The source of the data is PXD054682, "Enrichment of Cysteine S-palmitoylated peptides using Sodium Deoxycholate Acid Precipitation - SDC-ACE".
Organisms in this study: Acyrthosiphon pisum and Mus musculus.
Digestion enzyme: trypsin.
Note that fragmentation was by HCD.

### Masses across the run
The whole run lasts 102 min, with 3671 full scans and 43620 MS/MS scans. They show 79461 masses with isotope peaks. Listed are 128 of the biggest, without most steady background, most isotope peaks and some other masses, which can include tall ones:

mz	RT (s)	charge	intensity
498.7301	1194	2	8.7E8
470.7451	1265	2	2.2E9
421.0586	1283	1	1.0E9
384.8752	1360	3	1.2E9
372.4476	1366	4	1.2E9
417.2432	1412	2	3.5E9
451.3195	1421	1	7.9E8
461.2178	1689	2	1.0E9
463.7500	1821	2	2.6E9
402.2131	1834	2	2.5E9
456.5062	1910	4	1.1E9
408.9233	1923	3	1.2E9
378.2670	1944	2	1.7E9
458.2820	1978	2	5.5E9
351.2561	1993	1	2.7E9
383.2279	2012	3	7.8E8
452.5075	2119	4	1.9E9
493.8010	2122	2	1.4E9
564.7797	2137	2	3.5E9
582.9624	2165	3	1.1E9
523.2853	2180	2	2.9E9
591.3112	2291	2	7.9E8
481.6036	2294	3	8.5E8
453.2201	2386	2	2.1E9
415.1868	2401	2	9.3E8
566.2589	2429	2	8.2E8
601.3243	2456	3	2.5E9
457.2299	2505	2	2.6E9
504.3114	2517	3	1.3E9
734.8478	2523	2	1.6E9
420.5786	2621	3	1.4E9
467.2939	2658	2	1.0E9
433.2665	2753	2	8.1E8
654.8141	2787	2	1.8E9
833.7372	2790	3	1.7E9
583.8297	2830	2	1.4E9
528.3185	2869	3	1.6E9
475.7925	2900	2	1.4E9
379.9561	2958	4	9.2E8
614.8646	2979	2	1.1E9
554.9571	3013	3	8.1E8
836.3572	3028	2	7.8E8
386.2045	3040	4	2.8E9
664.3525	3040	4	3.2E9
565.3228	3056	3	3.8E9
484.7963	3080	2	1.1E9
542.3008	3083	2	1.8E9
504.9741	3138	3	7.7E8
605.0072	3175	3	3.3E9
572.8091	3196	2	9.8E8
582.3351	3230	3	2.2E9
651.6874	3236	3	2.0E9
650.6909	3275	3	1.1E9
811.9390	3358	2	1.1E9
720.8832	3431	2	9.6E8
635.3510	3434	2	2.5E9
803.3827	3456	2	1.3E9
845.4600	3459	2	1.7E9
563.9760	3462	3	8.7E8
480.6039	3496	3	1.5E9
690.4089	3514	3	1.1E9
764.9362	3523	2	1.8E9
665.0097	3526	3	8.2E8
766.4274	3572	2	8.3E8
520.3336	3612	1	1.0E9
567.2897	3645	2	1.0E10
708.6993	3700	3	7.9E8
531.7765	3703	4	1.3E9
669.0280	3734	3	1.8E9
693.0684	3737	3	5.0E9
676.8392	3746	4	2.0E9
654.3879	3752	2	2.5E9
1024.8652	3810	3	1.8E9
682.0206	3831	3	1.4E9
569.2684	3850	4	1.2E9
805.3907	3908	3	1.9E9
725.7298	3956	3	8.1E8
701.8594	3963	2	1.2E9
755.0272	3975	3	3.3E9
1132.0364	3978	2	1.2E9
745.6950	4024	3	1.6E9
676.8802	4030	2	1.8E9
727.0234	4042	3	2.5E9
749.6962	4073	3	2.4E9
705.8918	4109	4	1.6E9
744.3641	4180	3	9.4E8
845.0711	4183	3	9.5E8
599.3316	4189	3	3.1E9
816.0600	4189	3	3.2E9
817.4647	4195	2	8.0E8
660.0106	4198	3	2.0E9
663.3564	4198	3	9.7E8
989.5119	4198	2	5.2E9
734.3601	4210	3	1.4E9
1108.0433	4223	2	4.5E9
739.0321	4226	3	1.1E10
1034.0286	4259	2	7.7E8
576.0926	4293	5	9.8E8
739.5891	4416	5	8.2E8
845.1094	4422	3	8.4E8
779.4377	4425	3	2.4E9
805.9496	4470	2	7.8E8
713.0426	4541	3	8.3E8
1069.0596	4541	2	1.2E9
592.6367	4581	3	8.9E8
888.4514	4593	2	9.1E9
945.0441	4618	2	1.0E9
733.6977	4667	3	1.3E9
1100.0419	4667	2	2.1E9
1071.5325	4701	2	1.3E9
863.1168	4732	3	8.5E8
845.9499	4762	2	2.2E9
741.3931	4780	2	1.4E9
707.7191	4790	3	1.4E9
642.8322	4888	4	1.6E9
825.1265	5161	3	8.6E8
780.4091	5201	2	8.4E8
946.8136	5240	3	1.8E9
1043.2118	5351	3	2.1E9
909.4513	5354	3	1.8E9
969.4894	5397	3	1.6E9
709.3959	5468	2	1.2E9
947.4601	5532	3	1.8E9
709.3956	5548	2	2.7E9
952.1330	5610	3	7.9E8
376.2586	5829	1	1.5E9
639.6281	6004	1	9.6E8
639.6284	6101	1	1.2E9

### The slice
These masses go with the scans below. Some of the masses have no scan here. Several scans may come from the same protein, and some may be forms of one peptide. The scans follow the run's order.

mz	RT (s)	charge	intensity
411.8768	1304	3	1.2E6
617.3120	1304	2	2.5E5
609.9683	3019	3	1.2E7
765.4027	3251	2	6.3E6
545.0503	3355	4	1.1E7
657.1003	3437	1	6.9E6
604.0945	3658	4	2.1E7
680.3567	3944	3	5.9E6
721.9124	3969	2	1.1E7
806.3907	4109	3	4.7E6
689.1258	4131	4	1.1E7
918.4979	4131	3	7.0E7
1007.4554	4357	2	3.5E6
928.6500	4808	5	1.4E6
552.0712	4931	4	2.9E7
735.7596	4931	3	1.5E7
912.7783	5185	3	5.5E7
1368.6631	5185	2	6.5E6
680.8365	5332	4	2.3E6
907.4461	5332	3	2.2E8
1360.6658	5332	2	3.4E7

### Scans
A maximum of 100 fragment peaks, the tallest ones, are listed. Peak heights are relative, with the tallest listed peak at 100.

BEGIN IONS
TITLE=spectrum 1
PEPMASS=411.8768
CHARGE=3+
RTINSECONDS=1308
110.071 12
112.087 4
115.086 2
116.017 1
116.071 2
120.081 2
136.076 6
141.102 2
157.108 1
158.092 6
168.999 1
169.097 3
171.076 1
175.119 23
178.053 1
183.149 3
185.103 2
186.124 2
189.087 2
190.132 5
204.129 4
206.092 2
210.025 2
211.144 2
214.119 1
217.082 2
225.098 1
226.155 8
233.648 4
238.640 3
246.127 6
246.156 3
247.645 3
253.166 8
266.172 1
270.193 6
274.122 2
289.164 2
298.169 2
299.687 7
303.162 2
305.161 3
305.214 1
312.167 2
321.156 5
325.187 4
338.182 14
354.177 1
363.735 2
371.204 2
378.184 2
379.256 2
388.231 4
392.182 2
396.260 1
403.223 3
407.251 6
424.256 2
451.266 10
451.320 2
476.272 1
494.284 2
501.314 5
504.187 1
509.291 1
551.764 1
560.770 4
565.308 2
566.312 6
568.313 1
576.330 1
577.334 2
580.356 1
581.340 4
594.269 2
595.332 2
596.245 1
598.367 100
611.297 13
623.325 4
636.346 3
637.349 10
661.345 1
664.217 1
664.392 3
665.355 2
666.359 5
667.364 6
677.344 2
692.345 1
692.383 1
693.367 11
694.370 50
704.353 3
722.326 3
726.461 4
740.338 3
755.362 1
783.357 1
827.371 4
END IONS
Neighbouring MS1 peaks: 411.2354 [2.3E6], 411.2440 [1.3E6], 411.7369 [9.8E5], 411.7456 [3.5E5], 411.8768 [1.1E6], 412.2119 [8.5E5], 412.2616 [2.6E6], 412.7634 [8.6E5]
Top candidate: IRHSEC[Carbamidomethyl]IYR 0.99
Protein: cAMP and cAMP-inhibited cGMP 3',5'-cyclic phosphodiesterase 10A (Pde10a, Q8CA95)
Peak labels: 175.119 y1 | 338.182 y2 | 451.266 y3 | 611.297 y4 | 740.338 y5 | 827.371 y6 | 560.770 y8(2+) | 270.193 b2 | 407.251 b3 | 204.129 b3(2+) | 494.284 b4 | 247.645 b4(2+) | 623.325 b5 | 312.167 b5(2+) | 783.357 b6 | 392.182 b6(2+) | 157.108 y1-H2O | 158.092 y1-NH3 | 321.156 y2-NH3 | 594.269 y4-NH3 | 722.326 y5-H2O | 551.764 y8-H2O(2+) | 253.166 b2-NH3 | 476.272 b4-H2O | 238.640 b4-H2O(2+) | 303.162 b5-H2O(2+) | 379.256 a3 | 595.332 a5 | 755.362 a6 | 110.071 Imm-H | 112.087 Imm-R-NH3 | 136.076 Imm-Y

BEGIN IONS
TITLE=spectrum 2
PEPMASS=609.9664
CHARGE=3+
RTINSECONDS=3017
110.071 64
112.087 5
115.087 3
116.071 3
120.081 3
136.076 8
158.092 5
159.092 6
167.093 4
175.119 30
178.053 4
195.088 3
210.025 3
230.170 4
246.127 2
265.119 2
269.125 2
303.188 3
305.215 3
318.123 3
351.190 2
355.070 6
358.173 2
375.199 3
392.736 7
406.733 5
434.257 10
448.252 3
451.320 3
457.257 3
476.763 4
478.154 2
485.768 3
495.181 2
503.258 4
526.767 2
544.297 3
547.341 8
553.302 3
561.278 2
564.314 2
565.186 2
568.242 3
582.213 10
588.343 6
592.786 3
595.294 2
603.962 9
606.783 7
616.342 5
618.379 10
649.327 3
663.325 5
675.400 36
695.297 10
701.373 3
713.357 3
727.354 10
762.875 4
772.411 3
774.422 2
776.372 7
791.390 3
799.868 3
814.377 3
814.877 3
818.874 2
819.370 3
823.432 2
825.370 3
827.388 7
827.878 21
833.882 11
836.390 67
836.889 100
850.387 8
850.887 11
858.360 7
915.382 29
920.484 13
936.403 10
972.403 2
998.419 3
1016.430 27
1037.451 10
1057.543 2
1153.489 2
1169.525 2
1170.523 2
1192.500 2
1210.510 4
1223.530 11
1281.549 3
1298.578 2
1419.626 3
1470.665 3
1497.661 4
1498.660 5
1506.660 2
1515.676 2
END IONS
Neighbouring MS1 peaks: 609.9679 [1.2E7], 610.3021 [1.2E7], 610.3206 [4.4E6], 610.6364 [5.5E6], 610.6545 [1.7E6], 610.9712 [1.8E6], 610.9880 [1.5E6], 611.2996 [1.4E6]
Top candidate: [TMTpro]-ELAGHTGYLSC[Carbamidomethyl]C[Carbamidomethyl]R 0.99
Protein: Guanine nucleotide-binding protein G(I)/G(S)/G(T) subunit beta-1 (Gnb1, P62874)
Peak labels: 175.119 y1 | 495.181 y3 | 582.213 y4 | 695.297 y5 | 858.360 y6 | 915.382 y7 | 1016.430 y8 | 1153.489 y9 | 1210.510 y10 | 1281.549 y11 | 434.257 b1 | 547.341 b2 | 618.379 b3 | 675.400 b4 | 406.733 b5(2+) | 457.257 b6(2+) | 485.768 b7(2+) | 827.388 b12(2+) | 158.092 y1-NH3 | 318.123 y2-NH3 | 478.154 y3-NH3 | 565.186 y4-NH3 | 998.419 y8-H2O | 568.242 y9-H2O(2+) | 1192.500 y10-H2O | 448.252 b6-H2O(2+) | 476.763 b7-H2O(2+) | 603.962 precursor-H2O(3+) | 167.093 internal-GH-CO | 195.088 internal-GH | 110.071 Imm-H | 112.087 Imm-R-NH3 | 136.076 Imm-Y | 305.215 cleaved tag

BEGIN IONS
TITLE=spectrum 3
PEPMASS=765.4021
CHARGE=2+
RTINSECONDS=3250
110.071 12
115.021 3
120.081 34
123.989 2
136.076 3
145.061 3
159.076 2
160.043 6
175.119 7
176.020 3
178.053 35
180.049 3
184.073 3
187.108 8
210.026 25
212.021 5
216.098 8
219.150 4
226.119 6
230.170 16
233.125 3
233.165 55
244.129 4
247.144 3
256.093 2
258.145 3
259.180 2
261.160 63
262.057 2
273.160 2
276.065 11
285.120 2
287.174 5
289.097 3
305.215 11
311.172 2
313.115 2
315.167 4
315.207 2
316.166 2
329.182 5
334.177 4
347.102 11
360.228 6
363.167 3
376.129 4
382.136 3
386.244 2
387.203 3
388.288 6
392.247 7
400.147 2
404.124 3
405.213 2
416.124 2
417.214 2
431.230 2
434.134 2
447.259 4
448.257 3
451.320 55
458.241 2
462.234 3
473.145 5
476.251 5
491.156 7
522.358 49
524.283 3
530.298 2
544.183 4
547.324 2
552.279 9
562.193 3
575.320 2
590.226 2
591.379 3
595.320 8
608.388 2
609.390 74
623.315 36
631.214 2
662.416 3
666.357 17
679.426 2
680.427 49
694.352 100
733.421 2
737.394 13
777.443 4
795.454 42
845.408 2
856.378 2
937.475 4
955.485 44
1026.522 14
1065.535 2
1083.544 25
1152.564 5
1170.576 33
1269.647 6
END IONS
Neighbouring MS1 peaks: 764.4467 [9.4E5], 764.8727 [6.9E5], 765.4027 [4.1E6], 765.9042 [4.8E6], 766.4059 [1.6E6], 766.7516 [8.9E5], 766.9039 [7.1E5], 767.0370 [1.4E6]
Top candidate: LFVSGAC[Carbamidomethyl]DASAK[TMTpro] 0.99
Protein: Guanine nucleotide-binding protein G(I)/G(S)/G(T) subunit beta-1 (Gnb1, P62874)
Peak labels: 451.320 y1 | 522.358 y2 | 609.390 y3 | 680.427 y4 | 795.454 y5 | 955.485 y6 | 1026.522 y7 | 1083.544 y8 | 1170.576 y9 | 1269.647 y10 | 261.160 b2 | 360.228 b3 | 447.259 b4 | 575.320 b6 | 591.379 y3-H2O | 662.416 y4-H2O | 777.443 y5-H2O | 937.475 y6-H2O | 1065.535 y8-H2O | 1152.564 y9-H2O | 233.165 a2 | 547.324 a6 | 145.061 internal-SG | 159.076 internal-AS | 187.108 internal-VS | 216.098 internal-SGA | 219.150 internal-FV-CO | 226.119 internal-VSG-H2O | 244.129 internal-VSG | 247.144 internal-FV | 276.065 internal-C[Carbamidomethyl]D | 289.097 internal-GAC[Carbamidomethyl] | 315.167 internal-VSGA | 316.166 internal-FVS-H2O | 334.177 internal-FVS | 347.102 internal-AC[Carbamidomethyl]D | 376.129 internal-SGAC[Carbamidomethyl] | 404.124 internal-GAC[Carbamidomethyl]D | 434.134 internal-C[Carbamidomethyl]DAS | 120.081 Imm-F | 305.215 cleaved tag

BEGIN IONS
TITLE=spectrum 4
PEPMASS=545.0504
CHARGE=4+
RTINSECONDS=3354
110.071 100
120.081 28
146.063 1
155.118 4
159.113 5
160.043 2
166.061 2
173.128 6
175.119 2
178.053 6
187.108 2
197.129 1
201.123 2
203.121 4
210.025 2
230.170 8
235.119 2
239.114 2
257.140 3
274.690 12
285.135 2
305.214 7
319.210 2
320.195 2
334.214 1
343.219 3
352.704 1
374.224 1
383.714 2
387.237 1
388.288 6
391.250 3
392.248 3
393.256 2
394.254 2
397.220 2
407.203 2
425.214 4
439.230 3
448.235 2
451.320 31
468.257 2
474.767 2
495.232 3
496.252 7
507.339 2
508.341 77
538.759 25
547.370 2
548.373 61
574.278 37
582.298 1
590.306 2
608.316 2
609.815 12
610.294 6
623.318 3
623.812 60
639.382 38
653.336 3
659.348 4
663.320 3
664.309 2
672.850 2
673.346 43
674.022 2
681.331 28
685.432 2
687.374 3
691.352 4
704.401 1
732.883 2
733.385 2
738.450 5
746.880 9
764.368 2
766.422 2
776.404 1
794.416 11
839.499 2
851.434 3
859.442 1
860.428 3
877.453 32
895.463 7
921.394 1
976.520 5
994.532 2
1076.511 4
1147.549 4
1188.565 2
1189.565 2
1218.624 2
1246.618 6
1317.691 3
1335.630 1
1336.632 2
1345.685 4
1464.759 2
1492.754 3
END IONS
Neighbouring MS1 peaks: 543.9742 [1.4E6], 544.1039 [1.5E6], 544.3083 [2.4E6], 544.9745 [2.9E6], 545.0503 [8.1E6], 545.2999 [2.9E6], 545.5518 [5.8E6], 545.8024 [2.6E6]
Top candidate: [TMTpro]-RENPC[Carbamidomethyl]DAVVFHPK[TMTpro] 0.99
Protein: Porphobilinogen deaminase (Hmbs, P22907)
Peak labels: 451.320 y1 | 548.373 y2 | 274.690 y2(2+) | 685.432 y3 | 343.219 y3(2+) | 794.416 y11(2+) | 704.401 b3 | 352.704 b3(2+) | 1076.511 b6 | 538.759 b6(2+) | 1147.549 b7 | 574.278 b7(2+) | 1246.618 b8 | 623.812 b8(2+) | 1345.685 b9 | 673.346 b9(2+) | 1492.754 b10 | 746.880 b10(2+) | 687.374 b3-NH3 | 1218.624 a8 | 1317.691 a9 | 1464.759 a10 | 235.119 internal-HP | 257.140 internal-FH-CO | 285.135 internal-FH | 110.071 Imm-H | 120.081 Imm-F | 305.214 cleaved tag

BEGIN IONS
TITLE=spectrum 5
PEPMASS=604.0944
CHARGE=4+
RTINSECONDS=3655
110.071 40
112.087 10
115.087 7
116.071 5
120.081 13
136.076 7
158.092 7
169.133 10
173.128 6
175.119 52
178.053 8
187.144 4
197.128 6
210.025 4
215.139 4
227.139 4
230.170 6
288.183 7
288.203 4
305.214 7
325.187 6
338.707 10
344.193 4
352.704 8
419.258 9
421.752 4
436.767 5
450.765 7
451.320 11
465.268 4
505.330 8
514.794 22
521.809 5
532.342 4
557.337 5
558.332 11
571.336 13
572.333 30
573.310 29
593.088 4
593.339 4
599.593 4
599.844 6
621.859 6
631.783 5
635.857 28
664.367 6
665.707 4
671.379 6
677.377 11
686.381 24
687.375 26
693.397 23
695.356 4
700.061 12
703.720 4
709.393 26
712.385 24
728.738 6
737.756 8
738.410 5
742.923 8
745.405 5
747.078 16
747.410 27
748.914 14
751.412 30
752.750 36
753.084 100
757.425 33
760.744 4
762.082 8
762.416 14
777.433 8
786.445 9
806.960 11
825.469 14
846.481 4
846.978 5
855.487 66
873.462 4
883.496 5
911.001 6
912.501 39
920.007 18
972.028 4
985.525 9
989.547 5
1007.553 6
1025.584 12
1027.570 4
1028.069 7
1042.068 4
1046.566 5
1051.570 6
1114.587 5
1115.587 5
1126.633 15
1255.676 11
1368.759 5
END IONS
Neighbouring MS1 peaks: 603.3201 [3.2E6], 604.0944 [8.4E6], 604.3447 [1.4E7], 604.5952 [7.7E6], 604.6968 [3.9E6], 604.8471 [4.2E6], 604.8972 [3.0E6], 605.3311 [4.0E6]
Top candidate: [TMTpro]-NREPVQLETLSIRGNNIR 0.99
Protein: Small nuclear ribonucleoprotein Sm D1 (Snrpd1, P62315)
Peak labels: 175.119 y1 | 288.203 y2 | 573.310 y5 | 421.752 y7(2+) | 465.268 y8(2+) | 521.809 y9(2+) | 572.333 y10(2+) | 693.397 y12(2+) | 757.425 y13(2+) | 806.960 y14(2+) | 855.487 y15(2+) | 920.007 y16(2+) | 665.707 y17(3+) | 419.258 b1 | 288.183 b2(2+) | 352.704 b3(2+) | 450.765 b5(2+) | 514.794 b6(2+) | 571.336 b7(2+) | 635.857 b8(2+) | 686.381 b9(2+) | 742.923 b10(2+) | 786.445 b11(2+) | 671.379 b15(3+) | 709.393 b16(3+) | 158.092 y1-NH3 | 712.385 y6-NH3 | 825.469 y7-NH3 | 912.501 y8-NH3 | 1025.584 y9-NH3 | 1126.633 y10-NH3 | 1255.676 y11-NH3 | 1368.759 y12-NH3 | 748.914 y13-NH3(2+) | 846.481 y15-H2O(2+) | 846.978 y15-NH3(2+) | 911.001 y16-H2O(2+) | 989.547 y17-NH3(2+) | 558.332 b2-NH3 | 687.375 b3-NH3 | 344.193 b3-NH3(2+) | 883.496 b5-NH3 | 677.377 b9-H2O(2+) | 777.433 b11-H2O(2+) | 599.593 precursor-H2O(4+) | 599.844 precursor-NH3(4+) | 169.133 internal-PV-CO | 187.144 internal-TL-CO | 197.128 internal-PV | 215.139 internal-TL | 325.187 internal-PVQ | 112.087 Imm-R-NH3 | 305.214 cleaved tag

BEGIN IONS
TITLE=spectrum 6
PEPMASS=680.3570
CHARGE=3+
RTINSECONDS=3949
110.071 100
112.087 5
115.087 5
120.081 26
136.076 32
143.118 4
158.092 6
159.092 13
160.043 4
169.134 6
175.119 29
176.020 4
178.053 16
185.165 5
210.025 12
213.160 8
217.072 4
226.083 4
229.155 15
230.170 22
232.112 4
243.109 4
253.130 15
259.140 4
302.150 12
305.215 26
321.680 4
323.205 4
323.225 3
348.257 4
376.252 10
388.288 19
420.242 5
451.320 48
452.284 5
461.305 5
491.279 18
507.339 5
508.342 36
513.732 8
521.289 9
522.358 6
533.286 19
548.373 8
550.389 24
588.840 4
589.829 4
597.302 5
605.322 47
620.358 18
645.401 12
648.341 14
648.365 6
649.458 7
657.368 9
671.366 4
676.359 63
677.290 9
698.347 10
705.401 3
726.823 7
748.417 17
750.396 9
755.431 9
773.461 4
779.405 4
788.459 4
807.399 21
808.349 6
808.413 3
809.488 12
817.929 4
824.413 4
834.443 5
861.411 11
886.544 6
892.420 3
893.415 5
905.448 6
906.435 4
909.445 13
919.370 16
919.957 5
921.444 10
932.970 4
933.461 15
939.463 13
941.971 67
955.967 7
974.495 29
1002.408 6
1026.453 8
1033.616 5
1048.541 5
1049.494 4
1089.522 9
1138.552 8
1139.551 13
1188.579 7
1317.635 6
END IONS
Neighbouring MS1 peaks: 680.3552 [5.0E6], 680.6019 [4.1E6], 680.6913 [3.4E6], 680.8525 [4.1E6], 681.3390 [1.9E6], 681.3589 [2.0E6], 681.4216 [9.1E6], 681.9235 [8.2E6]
Top candidate: [TMTpro]-FNREVDLYTGYTTR 0.99
Protein: cAMP and cAMP-inhibited cGMP 3',5'-cyclic phosphodiesterase 10A (Pde10a, Q8CA95)
Peak labels: 175.119 y1 | 597.302 y5 | 698.347 y6 | 861.411 y7 | 974.495 y8 | 1089.522 y9 | 1188.579 y10 | 1317.635 y11 | 452.284 b1 | 533.286 b6(2+) | 589.829 b7(2+) | 671.366 b8(2+) | 750.396 b10(2+) | 932.970 b13(2+) | 158.092 y1-NH3 | 259.140 y2-NH3 | 705.401 b3-NH3 | 834.443 b4-NH3 | 1048.541 b6-NH3 | 112.087 Imm-R-NH3 | 120.081 Imm-F | 136.076 Imm-Y | 305.215 cleaved tag

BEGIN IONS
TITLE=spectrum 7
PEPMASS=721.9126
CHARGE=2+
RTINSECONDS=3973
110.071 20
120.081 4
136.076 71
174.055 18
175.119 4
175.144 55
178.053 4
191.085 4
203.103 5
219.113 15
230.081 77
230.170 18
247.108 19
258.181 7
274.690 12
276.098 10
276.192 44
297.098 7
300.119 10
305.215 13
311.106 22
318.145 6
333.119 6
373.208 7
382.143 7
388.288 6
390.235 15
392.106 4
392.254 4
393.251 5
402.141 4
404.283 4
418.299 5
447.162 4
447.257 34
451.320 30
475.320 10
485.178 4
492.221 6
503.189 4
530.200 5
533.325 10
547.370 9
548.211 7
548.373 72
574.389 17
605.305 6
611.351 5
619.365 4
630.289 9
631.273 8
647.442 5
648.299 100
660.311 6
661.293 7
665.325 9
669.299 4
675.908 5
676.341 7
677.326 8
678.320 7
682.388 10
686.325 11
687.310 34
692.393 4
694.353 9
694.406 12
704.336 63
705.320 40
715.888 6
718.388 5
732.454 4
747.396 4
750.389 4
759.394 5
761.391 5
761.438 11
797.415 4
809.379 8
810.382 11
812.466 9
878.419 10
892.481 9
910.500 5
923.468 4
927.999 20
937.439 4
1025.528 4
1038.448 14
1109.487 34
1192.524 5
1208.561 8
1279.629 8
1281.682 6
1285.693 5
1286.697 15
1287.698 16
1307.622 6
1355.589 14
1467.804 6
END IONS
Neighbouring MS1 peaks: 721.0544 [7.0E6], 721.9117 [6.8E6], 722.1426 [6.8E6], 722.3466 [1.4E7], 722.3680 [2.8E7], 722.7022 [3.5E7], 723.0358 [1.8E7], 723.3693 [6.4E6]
Top candidate: [TMTpro]-LDLDAC[Carbamidomethyl]K[TMTpro] 0.90
Protein: Endophilin-B2 (Sh3glb2, Q8R3V5)
Peak labels: 451.320 y1 | 611.351 y2 | 682.388 y3 | 797.415 y4 | 910.500 y5 | 1025.528 y6 | 418.299 b1 | 533.325 b2 | 761.438 b4 | 892.481 y5-H2O | 305.215 cleaved tag

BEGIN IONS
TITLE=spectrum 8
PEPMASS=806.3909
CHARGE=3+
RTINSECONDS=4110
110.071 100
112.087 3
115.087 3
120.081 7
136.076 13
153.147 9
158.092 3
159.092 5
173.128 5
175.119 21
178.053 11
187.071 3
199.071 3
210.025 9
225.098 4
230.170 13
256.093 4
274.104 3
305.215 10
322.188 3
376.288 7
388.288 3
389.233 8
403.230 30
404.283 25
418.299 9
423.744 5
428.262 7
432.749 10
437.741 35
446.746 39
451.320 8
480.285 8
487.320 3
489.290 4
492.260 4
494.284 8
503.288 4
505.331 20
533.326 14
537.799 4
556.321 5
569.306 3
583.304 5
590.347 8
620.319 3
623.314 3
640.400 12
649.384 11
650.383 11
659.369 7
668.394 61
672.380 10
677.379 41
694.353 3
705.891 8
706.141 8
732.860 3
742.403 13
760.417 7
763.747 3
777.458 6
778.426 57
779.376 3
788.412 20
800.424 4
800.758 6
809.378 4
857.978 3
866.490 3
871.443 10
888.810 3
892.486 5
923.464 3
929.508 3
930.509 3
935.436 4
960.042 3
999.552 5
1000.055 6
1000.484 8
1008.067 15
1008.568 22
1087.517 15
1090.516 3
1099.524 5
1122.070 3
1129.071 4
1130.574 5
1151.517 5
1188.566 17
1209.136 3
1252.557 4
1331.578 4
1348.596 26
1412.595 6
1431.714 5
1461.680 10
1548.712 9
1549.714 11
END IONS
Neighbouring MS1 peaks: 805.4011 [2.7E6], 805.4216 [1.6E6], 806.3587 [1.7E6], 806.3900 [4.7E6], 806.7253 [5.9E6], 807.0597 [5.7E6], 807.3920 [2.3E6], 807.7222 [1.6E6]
Top candidate: [TMTpro]-LSYHSIC[Carbamidomethyl]TSEEWQGLM[Oxidation]R 0.99
Protein: cAMP and cAMP-inhibited cGMP 3',5'-cyclic phosphodiesterase 10A (Pde10a, Q8CA95)
Peak labels: 175.119 y1 | 492.260 y4 | 620.319 y5 | 935.436 y7 | 1151.517 y9 | 1252.557 y10 | 1412.595 y11 | 418.299 b1 | 505.331 b2 | 668.394 b3 | 403.230 b4(2+) | 892.486 b5 | 446.746 b5(2+) | 503.288 b6(2+) | 583.304 b7(2+) | 158.092 y1-NH3 | 428.262 y4-CH4SO | 556.321 y5-CH4SO | 742.403 y6-CH4SO | 871.443 y7-CH4SO | 1000.484 y8-CH4SO | 1087.517 y9-CH4SO | 1188.566 y10-CH4SO | 1348.596 y11-CH4SO | 1461.680 y12-CH4SO | 1548.712 y13-CH4SO | 487.320 b2-H2O | 650.383 b3-H2O | 437.741 b5-H2O(2+) | 494.284 b6-H2O(2+) | 732.860 b10-H2O(2+) | 640.400 a3 | 110.071 Imm-H | 112.087 Imm-R-NH3 | 136.076 Imm-Y | 159.092 Imm-W | 305.215 cleaved tag | 1549.714 y13-CH4SO+i

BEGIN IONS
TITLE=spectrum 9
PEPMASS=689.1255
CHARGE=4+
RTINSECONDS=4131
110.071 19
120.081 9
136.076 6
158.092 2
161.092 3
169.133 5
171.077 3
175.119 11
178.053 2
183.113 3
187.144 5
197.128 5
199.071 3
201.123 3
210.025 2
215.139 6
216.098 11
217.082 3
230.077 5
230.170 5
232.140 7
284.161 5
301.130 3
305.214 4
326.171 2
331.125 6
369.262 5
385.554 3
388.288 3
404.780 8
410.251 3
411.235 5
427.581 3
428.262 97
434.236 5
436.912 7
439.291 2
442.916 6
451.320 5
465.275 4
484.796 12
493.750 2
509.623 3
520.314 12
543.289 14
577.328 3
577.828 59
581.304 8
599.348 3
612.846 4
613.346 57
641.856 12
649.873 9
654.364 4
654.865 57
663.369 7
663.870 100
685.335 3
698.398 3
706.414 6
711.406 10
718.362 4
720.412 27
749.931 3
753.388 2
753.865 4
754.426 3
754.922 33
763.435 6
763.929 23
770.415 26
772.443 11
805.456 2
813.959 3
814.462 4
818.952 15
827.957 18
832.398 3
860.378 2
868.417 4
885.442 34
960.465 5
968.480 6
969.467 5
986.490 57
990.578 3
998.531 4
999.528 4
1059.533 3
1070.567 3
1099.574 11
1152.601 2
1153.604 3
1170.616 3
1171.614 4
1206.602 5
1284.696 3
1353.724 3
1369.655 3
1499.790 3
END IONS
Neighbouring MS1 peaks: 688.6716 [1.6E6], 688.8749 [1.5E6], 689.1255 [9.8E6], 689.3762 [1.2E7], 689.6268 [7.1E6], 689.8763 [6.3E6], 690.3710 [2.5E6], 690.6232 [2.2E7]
Top candidate: [TMTpro]-K[TMTpro]AC[Carbamidomethyl]ADATLSQITN[Deamidated]NIDPVGR 0.99
Protein: Guanine nucleotide-binding protein G(I)/G(S)/G(T) subunit beta-1 (Gnb1, P62874)
Peak labels: 175.119 y1 | 232.140 y2 | 428.262 y4 | 543.289 y5 | 770.415 y7 | 885.442 y8 | 986.490 y9 | 493.750 y9(2+) | 1099.574 y10 | 369.262 b1(2+) | 404.780 b2(2+) | 484.796 b3(2+) | 520.314 b4(2+) | 577.828 b5(2+) | 613.346 b6(2+) | 663.870 b7(2+) | 720.412 b8(2+) | 763.929 b9(2+) | 827.957 b10(2+) | 158.092 y1-NH3 | 410.251 y4-H2O | 411.235 y4-NH3 | 753.388 y7-NH3 | 868.417 y8-NH3 | 968.480 y9-H2O | 969.467 y9-NH3 | 654.865 b7-H2O(2+) | 711.406 b8-H2O(2+) | 754.922 b9-H2O(2+) | 818.952 b10-H2O(2+) | 169.133 internal-PV-CO | 183.113 internal-LS-H2O | 187.144 internal-TL-CO | 197.128 internal-PV | 199.071 internal-TN[Deamidated]-H2O | 201.123 internal-LS | 215.139 internal-TL | 216.098 internal-SQ | 217.082 internal-TN[Deamidated] | 230.077 internal-N[Deamidated]N | 326.171 internal-IDP | 331.125 internal-TN[Deamidated]N | 305.214 cleaved tag

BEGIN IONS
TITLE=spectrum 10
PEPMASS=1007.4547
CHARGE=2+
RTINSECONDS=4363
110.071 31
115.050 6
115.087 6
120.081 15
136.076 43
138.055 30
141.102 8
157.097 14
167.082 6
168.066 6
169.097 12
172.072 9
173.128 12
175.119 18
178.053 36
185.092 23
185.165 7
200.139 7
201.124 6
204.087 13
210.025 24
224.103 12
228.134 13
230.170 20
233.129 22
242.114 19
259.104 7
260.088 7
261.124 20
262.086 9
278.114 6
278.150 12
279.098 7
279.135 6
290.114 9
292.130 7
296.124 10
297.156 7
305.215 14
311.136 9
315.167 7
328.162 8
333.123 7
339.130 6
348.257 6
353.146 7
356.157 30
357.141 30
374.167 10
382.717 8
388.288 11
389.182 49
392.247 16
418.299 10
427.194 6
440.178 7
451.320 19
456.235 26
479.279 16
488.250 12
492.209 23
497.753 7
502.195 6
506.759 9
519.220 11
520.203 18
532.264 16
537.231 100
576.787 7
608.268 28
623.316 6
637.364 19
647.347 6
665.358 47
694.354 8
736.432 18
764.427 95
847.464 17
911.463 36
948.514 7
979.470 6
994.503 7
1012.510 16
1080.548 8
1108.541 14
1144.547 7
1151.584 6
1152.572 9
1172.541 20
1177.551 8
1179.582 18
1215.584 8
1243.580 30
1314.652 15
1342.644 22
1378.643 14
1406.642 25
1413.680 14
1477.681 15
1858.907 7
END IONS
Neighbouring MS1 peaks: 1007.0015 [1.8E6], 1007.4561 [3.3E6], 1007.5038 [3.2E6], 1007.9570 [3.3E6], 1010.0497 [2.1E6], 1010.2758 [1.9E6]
Top candidate: [TMTpro]-SSWVM[Oxidation]TC[Carbamidomethyl]AYAPSGNY 0.99
Protein: Guanine nucleotide-binding protein G(I)/G(S)/G(T) subunit beta-1 (Gnb1, P62874) (or a close relative)
Peak labels: 296.124 y2 | 353.146 y3 | 440.178 y4 | 537.231 y5 | 608.268 y6 | 392.247 b1 | 479.279 b2 | 665.358 b3 | 764.427 b4 | 911.463 b5 | 1012.510 b6 | 1172.541 b7 | 1243.580 b8 | 1406.642 b9 | 1477.681 b10 | 278.114 y2-H2O | 279.098 y2-NH3 | 519.220 y5-H2O | 520.203 y5-NH3 | 647.347 b3-H2O | 847.464 b5-CH4SO | 948.514 b6-CH4SO | 994.503 b6-H2O | 1108.541 b7-CH4SO | 1179.582 b8-CH4SO | 1342.644 b9-CH4SO | 1413.680 b10-CH4SO | 637.364 a3 | 736.432 a4 | 1144.547 a7 | 1215.584 a8 | 1378.643 a9 | 224.103 internal-PSG-H2O | 242.114 internal-PSG | 259.104 internal-SGN | 333.123 internal-TC[Carbamidomethyl]A | 356.157 internal-PSGN | 136.076 Imm-Y | 305.215 cleaved tag

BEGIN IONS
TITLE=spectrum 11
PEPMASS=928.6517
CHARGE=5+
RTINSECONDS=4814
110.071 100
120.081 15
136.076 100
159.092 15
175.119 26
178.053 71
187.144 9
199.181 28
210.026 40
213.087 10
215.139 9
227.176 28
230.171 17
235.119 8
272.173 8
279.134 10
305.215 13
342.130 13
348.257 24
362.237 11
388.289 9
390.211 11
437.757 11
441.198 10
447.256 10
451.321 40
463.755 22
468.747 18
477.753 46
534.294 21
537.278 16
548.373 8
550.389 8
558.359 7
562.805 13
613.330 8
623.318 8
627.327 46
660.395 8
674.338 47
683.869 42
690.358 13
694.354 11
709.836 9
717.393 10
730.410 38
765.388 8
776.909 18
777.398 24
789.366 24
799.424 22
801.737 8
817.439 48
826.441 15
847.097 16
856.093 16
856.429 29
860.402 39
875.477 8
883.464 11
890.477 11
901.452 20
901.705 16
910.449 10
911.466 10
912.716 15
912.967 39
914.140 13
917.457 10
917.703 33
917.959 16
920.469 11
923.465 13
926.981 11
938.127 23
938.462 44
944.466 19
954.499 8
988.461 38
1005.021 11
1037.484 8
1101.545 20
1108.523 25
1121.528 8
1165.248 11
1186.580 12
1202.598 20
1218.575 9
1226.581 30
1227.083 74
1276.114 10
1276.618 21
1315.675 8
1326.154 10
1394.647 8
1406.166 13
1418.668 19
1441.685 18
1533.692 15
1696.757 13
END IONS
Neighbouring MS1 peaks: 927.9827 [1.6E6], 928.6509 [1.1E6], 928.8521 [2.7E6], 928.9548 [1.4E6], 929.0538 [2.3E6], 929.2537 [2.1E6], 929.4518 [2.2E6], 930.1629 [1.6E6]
Top candidate: [TMTpro]-GPVGDSHLGEIWVNSPHTASGYYTIYDSETLQADHFNTR 0.99
Protein: Disco-interacting protein 2 homolog B (Dip2b, Q3UH60)
Peak labels: 175.119 y1 | 390.211 y3 | 537.278 y4 | 674.338 y5 | 789.366 y6 | 860.402 y7 | 988.461 y8 | 1101.545 y9 | 1202.598 y10 | 1418.668 y12 | 709.836 y12(2+) | 1533.692 y13 | 1696.757 y14 | 1037.484 y17(2+) | 362.237 b1 | 558.359 b3 | 730.410 b5 | 817.439 b6 | 954.499 b7 | 477.753 b7(2+) | 534.294 b8(2+) | 562.805 b9(2+) | 627.327 b10(2+) | 683.869 b11(2+) | 776.909 b12(2+) | 826.441 b13(2+) | 883.464 b14(2+) | 926.981 b15(2+) | 801.737 b21(3+) | 856.093 b22(3+) | 910.449 b23(3+) | 799.424 b6-H2O | 468.747 b7-H2O(2+) | 187.144 internal-TI-CO | 215.139 internal-TI | 235.119 internal-PH | 110.071 Imm-H | 120.081 Imm-F | 136.076 Imm-Y | 159.092 Imm-W | 305.215 cleaved tag | 856.429 b22(3+)+i

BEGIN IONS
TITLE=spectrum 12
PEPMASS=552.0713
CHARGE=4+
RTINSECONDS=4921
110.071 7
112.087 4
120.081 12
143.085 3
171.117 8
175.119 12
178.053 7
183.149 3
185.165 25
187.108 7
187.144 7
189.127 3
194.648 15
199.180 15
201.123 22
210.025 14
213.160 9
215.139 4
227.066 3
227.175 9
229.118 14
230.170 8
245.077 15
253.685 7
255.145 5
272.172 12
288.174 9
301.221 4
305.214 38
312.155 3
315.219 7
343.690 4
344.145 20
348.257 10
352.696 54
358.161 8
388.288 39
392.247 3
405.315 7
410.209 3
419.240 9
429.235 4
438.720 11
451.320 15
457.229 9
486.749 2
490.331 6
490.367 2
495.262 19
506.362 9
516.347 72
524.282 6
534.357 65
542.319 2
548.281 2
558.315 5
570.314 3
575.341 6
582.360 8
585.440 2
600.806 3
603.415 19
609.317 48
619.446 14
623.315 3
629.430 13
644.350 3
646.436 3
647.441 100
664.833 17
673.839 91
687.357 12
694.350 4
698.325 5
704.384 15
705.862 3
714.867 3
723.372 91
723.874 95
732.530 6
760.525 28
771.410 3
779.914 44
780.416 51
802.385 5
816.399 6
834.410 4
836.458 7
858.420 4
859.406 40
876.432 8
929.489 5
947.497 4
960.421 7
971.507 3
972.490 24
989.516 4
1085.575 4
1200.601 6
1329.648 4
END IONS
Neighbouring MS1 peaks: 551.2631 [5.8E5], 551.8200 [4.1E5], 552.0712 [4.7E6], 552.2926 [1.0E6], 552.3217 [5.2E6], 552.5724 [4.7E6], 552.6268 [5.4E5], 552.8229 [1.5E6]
Top candidate: K[TMTpro]TLLVEDILGDERFPR 0.99
Protein: cAMP and cAMP-inhibited cGMP 3',5'-cyclic phosphodiesterase 10A (Pde10a, Q8CA95)
Peak labels: 175.119 y1 | 272.172 y2 | 419.240 y3 | 575.341 y4 | 288.174 y4(2+) | 704.384 y5 | 352.696 y5(2+) | 410.209 y6(2+) | 876.432 y7 | 438.720 y7(2+) | 989.516 y8 | 495.262 y8(2+) | 609.317 y10(2+) | 673.839 y11(2+) | 723.372 y12(2+) | 779.914 y13(2+) | 836.458 y14(2+) | 534.357 b2 | 647.441 b3 | 760.525 b4 | 255.145 y2-NH3 | 558.315 y4-NH3 | 687.357 y5-NH3 | 343.690 y5-H2O(2+) | 802.385 y6-NH3 | 858.420 y7-H2O | 859.406 y7-NH3 | 971.507 y8-H2O | 972.490 y8-NH3 | 486.749 y8-NH3(2+) | 1085.575 y9-NH3 | 1200.601 y10-NH3 | 600.806 y10-NH3(2+) | 1329.648 y11-NH3 | 664.833 y11-H2O(2+) | 714.867 y12-NH3(2+) | 516.347 b2-H2O | 629.430 b3-H2O | 315.219 b3-H2O(2+) | 405.315 a1 | 506.362 a2 | 619.446 a3 | 732.530 a4 | 185.165 internal-LV-CO | 187.144 internal-TL-CO | 199.180 internal-LL-CO | 201.123 internal-VE-CO | 213.160 internal-LV | 215.139 internal-TL | 227.066 internal-ED-H2O | 227.175 internal-LL | 229.118 internal-VE | 245.077 internal-ED | 344.145 internal-VED | 358.161 internal-EDI | 457.229 internal-LVED | 112.087 Imm-R-NH3 | 120.081 Imm-F | 305.214 cleaved tag | 723.874 y12(2+)+i | 780.416 y13(2+)+i

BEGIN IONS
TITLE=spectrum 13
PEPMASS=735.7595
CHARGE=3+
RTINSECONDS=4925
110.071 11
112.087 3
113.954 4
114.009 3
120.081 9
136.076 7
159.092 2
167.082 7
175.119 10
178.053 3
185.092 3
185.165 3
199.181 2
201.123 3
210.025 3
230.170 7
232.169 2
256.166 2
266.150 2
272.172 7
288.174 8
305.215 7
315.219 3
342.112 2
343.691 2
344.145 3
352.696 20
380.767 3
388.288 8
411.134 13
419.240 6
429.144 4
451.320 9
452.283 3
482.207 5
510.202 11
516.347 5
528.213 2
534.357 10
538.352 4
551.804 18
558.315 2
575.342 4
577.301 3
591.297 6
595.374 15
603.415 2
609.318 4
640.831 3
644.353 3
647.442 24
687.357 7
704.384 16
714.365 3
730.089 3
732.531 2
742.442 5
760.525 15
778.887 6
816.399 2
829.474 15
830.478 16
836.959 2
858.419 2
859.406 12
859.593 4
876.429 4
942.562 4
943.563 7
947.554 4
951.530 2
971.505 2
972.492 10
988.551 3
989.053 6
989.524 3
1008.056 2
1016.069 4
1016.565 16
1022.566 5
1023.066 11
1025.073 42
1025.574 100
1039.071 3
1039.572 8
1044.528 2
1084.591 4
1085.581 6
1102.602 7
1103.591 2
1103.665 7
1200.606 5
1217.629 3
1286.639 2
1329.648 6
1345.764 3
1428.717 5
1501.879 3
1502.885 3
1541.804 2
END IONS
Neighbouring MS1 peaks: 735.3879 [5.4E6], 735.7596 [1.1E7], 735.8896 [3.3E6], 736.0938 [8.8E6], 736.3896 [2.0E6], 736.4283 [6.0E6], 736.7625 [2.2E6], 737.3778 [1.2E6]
The same neutral mass as scan 12, in a different charge state and at about the same time. A modification may sit on another residue here, which would move the fragments between the two sites. Shared peaks include that scan's y3, y4, y4(2+), y5, y5(2+), y7, y8 and y10(2+).
Top candidate: [TMTpro]-KTLLVEDILGDERFPR 0.85; alternatively K[TMTpro]TLLVEDILGDERFPR 0.10
Protein: cAMP and cAMP-inhibited cGMP 3',5'-cyclic phosphodiesterase 10A (Pde10a, Q8CA95)
Peak labels, taking the likeliest candidate: 175.119 y1 | 272.172 y2 | 419.240 y3 | 575.342 y4 | 288.174 y4(2+) | 704.384 y5 | 352.696 y5(2+) | 876.429 y7 | 989.524 y8 | 1102.602 y9 | 551.804 y9(2+) | 1217.629 y10 | 609.318 y10(2+) | 534.357 b2 | 647.442 b3 | 760.525 b4 | 380.767 b4(2+) | 859.593 b5 | 1103.665 b7 | 1501.879 b11 | 1016.069 b15(2+) | 558.315 y4-NH3 | 687.357 y5-NH3 | 343.691 y5-H2O(2+) | 858.419 y7-H2O | 859.406 y7-NH3 | 971.505 y8-H2O | 972.492 y8-NH3 | 1084.591 y9-H2O | 1085.581 y9-NH3 | 1200.606 y10-NH3 | 1329.648 y11-NH3 | 1428.717 y12-NH3 | 714.365 y12-H2O(2+) | 1541.804 y13-NH3 | 516.347 b2-H2O | 315.219 b3-H2O(2+) | 742.442 b11-H2O(2+) | 732.531 a4 | 730.089 precursor-NH3(3+) | 344.145 internal-VED | 112.087 Imm-R-NH3 | 120.081 Imm-F | 305.215 cleaved tag | 1502.885 b11+i

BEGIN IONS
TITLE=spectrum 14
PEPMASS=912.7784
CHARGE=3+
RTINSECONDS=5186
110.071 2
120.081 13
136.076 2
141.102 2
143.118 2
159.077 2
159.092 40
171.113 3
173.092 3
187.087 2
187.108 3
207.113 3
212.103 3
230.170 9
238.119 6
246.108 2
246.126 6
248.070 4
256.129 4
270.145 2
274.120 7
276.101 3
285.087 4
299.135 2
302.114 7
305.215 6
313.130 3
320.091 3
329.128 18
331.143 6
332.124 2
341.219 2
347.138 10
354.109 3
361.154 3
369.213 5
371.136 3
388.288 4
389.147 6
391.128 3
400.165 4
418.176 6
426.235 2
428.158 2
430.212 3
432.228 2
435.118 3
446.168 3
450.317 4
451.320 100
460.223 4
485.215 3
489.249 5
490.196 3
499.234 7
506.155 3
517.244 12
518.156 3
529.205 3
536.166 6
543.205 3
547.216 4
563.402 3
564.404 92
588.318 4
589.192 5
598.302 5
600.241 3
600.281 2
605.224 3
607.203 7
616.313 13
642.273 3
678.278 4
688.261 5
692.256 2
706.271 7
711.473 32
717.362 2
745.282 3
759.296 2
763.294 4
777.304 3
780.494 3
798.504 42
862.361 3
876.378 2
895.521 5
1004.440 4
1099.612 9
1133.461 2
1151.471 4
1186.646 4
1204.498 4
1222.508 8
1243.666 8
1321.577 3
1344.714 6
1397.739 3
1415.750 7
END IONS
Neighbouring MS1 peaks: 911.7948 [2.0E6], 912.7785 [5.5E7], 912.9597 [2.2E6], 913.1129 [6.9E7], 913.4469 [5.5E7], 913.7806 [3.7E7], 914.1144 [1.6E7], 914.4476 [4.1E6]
Top candidate: VSC[Carbamidomethyl]LGVTDDGM[Oxidation]AVATGSWDSFLK[TMTpro] 0.99
Protein: Guanine nucleotide-binding protein G(I)/G(S)/G(T) subunit beta-1 (Gnb1, P62874) (or a close relative)
Peak labels: 451.320 y1 | 564.404 y2 | 711.473 y3 | 798.504 y4 | 1099.612 y6 | 1186.646 y7 | 1243.666 y8 | 1344.714 y9 | 1415.750 y10 | 187.108 b2 | 347.138 b3 | 460.223 b4 | 517.244 b5 | 616.313 b6 | 717.362 b7 | 1004.440 b10 | 1151.471 b11 | 1222.508 b12 | 1321.577 b13 | 780.494 y4-H2O | 895.521 y5-H2O | 1397.739 y10-H2O | 329.128 b3-H2O | 499.234 b5-H2O | 598.302 b6-H2O | 1133.461 b11-H2O | 1204.498 b12-H2O | 432.228 a4 | 489.249 a5 | 588.318 a6 | 143.118 internal-LG-CO | 159.077 internal-TG | 171.113 internal-LG | 173.092 internal-AT | 246.108 internal-TGS | 246.126 internal-C[Carbamidomethyl]L-CO | 248.070 internal-SC[Carbamidomethyl] | 274.120 internal-C[Carbamidomethyl]L | 276.101 internal-GM[Oxidation]A | 302.114 internal-WD | 320.091 internal-DGM[Oxidation] | 331.143 internal-C[Carbamidomethyl]LG | 361.154 internal-SC[Carbamidomethyl]L | 371.136 internal-SWD-H2O | 389.147 internal-SWD | 391.128 internal-DGM[Oxidation]A | 418.176 internal-SC[Carbamidomethyl]LG | 430.212 internal-C[Carbamidomethyl]LGV | 435.118 internal-DDGM[Oxidation] | 446.168 internal-GSWD | 120.081 Imm-F | 159.092 Imm-W | 305.215 cleaved tag

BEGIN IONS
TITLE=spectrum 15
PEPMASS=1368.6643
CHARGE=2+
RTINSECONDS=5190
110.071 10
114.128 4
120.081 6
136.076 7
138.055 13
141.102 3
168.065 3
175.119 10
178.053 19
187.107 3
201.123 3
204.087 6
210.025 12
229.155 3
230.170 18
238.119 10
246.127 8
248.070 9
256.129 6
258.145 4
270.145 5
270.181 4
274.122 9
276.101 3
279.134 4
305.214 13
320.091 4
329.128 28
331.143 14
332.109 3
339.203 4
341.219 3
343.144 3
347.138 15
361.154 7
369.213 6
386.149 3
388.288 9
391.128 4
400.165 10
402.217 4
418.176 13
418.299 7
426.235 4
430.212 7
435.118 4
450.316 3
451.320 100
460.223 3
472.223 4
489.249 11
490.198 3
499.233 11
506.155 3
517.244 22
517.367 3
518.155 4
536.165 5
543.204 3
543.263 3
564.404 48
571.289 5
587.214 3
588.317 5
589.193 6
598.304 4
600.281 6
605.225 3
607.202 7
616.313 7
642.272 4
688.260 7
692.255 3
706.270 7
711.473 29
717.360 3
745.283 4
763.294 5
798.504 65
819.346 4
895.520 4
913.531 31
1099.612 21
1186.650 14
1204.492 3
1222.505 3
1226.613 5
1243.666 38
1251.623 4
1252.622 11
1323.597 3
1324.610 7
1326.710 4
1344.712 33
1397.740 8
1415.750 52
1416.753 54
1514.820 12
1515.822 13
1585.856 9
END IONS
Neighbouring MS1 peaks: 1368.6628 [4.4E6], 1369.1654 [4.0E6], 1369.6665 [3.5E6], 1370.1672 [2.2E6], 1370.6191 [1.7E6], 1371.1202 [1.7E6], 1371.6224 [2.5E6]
Same neutral mass as scan 14, at another charge and at about the same time. Recurring here: that scan's y2, y3, y4, y6, y7, y8, y9 and y10.
Top candidate: VSC[Carbamidomethyl]LGVTDDGM[Oxidation]AVATGSWDSFLK[TMTpro] 0.99
Protein: Guanine nucleotide-binding protein G(I)/G(S)/G(T) subunit beta-1 (Gnb1, P62874) (or a close relative)
Peak labels: 451.320 y1 | 564.404 y2 | 711.473 y3 | 798.504 y4 | 913.531 y5 | 1099.612 y6 | 1186.650 y7 | 1243.666 y8 | 1344.712 y9 | 1415.750 y10 | 1514.820 y11 | 1585.856 y12 | 187.107 b2 | 347.138 b3 | 460.223 b4 | 517.244 b5 | 616.313 b6 | 717.360 b7 | 1222.505 b12 | 895.520 y5-H2O | 1326.710 y9-H2O | 1397.740 y10-H2O | 329.128 b3-H2O | 499.233 b5-H2O | 598.304 b6-H2O | 1204.492 b12-H2O | 489.249 a5 | 588.317 a6 | 201.123 internal-VT | 246.127 internal-C[Carbamidomethyl]L-CO | 248.070 internal-SC[Carbamidomethyl] | 258.145 internal-GVT | 270.181 internal-LGV | 274.122 internal-C[Carbamidomethyl]L | 276.101 internal-GM[Oxidation]A | 320.091 internal-DGM[Oxidation] | 331.143 internal-C[Carbamidomethyl]LG | 332.109 internal-TDD | 343.144 internal-SC[Carbamidomethyl]L-H2O | 361.154 internal-SC[Carbamidomethyl]L | 391.128 internal-DGM[Oxidation]A | 418.176 internal-SC[Carbamidomethyl]LG | 430.212 internal-C[Carbamidomethyl]LGV | 435.118 internal-DDGM[Oxidation] | 120.081 Imm-F | 305.214 cleaved tag | 1416.753 y10+i | 1515.822 y11+i

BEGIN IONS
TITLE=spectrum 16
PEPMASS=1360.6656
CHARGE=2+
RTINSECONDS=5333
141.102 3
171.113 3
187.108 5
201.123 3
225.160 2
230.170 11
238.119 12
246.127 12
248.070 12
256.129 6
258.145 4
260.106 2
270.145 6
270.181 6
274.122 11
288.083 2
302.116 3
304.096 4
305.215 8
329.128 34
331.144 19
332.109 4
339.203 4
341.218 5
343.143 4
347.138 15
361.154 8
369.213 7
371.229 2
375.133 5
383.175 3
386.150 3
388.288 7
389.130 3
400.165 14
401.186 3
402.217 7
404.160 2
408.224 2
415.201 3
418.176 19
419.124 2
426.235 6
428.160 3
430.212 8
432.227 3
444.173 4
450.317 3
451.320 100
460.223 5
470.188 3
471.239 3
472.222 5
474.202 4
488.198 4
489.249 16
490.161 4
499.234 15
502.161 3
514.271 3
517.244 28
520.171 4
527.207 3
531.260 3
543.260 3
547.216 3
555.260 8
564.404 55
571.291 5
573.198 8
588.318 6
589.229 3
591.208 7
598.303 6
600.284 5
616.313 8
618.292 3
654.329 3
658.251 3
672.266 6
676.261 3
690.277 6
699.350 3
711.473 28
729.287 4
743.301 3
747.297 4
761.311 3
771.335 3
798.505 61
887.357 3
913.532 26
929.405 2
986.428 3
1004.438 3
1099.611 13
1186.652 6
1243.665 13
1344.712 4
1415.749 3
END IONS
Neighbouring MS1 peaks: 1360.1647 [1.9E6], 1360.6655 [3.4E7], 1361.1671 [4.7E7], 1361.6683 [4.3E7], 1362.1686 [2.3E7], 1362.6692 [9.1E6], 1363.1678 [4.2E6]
Against scan 14, the neutral mass is about 16.00 Da lighter. Shared peaks include that scan's y2, y3, y4, y6, y7, y8, y9 and y10.
Top candidate: VSC[Carbamidomethyl]LGVTDDGMAVATGSWDSFLK[TMTpro] 0.99
Protein: Guanine nucleotide-binding protein G(I)/G(S)/G(T) subunit beta-1 (Gnb1, P62874) (or a close relative)
Peak labels: 451.320 y1 | 564.404 y2 | 711.473 y3 | 798.505 y4 | 913.532 y5 | 1099.611 y6 | 1186.652 y7 | 1243.665 y8 | 1344.712 y9 | 1415.749 y10 | 187.108 b2 | 347.138 b3 | 460.223 b4 | 517.244 b5 | 616.313 b6 | 1004.438 b10 | 329.128 b3-H2O | 499.234 b5-H2O | 598.303 b6-H2O | 699.350 b7-H2O | 929.405 b9-H2O | 986.428 b10-H2O | 432.227 a4 | 489.249 a5 | 588.318 a6 | 171.113 internal-LG | 201.123 internal-VT | 246.127 internal-C[Carbamidomethyl]L-CO | 248.070 internal-SC[Carbamidomethyl] | 258.145 internal-GVT | 260.106 internal-GMA | 270.181 internal-LGV | 274.122 internal-C[Carbamidomethyl]L | 288.083 internal-DDG | 302.116 internal-WD | 304.096 internal-DGM | 331.144 internal-C[Carbamidomethyl]LG | 332.109 internal-TDD | 343.143 internal-SC[Carbamidomethyl]L-H2O | 361.154 internal-SC[Carbamidomethyl]L | 371.229 internal-LGVT | 375.133 internal-DGMA | 389.130 internal-TDDG | 418.176 internal-SC[Carbamidomethyl]LG | 419.124 internal-DDGM | 430.212 internal-C[Carbamidomethyl]LGV | 305.215 cleaved tag

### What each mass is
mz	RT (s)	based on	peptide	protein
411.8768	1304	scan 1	IRHSEC[Carbamidomethyl]IYR	Pde10a
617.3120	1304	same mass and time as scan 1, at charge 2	IRHSEC[Carbamidomethyl]IYR	Pde10a
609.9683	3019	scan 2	[TMTpro]-ELAGHTGYLSC[Carbamidomethyl]C[Carbamidomethyl]R	Gnb1
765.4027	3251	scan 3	LFVSGAC[Carbamidomethyl]DASAK[TMTpro]	Gnb1
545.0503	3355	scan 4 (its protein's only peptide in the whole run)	[TMTpro]-RENPC[Carbamidomethyl]DAVVFHPK[TMTpro]	Hmbs (rests on one peptide)
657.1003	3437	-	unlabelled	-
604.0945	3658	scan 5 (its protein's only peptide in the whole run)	[TMTpro]-NREPVQLETLSIRGNNIR	Snrpd1 (rests on one peptide)
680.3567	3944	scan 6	[TMTpro]-FNREVDLYTGYTTR	Pde10a
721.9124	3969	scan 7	[TMTpro]-LDLDAC[Carbamidomethyl]K[TMTpro]	Sh3glb2
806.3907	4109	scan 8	[TMTpro]-LSYHSIC[Carbamidomethyl]TSEEWQGLM[Oxidation]R	Pde10a
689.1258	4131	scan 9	[TMTpro]-K[TMTpro]AC[Carbamidomethyl]ADATLSQITN[Deamidated]NIDPVGR	Gnb1
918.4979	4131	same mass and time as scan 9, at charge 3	[TMTpro]-K[TMTpro]AC[Carbamidomethyl]ADATLSQITN[Deamidated]NIDPVGR	Gnb1
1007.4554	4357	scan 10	[TMTpro]-SSWVM[Oxidation]TC[Carbamidomethyl]AYAPSGNY	Gnb1 (or a close relative)
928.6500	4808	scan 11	[TMTpro]-GPVGDSHLGEIWVNSPHTASGYYTIYDSETLQADHFNTR	Dip2b
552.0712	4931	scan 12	K[TMTpro]TLLVEDILGDERFPR	Pde10a
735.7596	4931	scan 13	[TMTpro]-KTLLVEDILGDERFPR (site uncertain)	Pde10a
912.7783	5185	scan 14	VSC[Carbamidomethyl]LGVTDDGM[Oxidation]AVATGSWDSFLK[TMTpro]	Gnb1 (or a close relative)
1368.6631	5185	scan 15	VSC[Carbamidomethyl]LGVTDDGM[Oxidation]AVATGSWDSFLK[TMTpro]	Gnb1 (or a close relative)
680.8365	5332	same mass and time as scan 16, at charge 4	VSC[Carbamidomethyl]LGVTDDGMAVATGSWDSFLK[TMTpro]	Gnb1 (or a close relative)
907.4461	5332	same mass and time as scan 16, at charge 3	VSC[Carbamidomethyl]LGVTDDGMAVATGSWDSFLK[TMTpro]	Gnb1 (or a close relative)
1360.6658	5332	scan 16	VSC[Carbamidomethyl]LGVTDDGMAVATGSWDSFLK[TMTpro]	Gnb1 (or a close relative)

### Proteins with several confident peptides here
- Scans 1, 6, 8, 12 and 13: 4 peptides of cAMP and cAMP-inhibited cGMP 3',5'-cyclic phosphodiesterase 10A (Pde10a, Q8CA95). These scans cover residues 164-179, 356-369, 425-433 and 439-455 of its 790 residues.
- Scans 2, 3, 9, 10, 14, 15 and 16: 5 peptides of Guanine nucleotide-binding protein G(I)/G(S)/G(T) subunit beta-1 (Gnb1, P62874). These scans cover residues 23-42, 97-111, 138-150, 198-209 and 315-337 of its 340 residues. 2 of the peptides could also come from a close relative.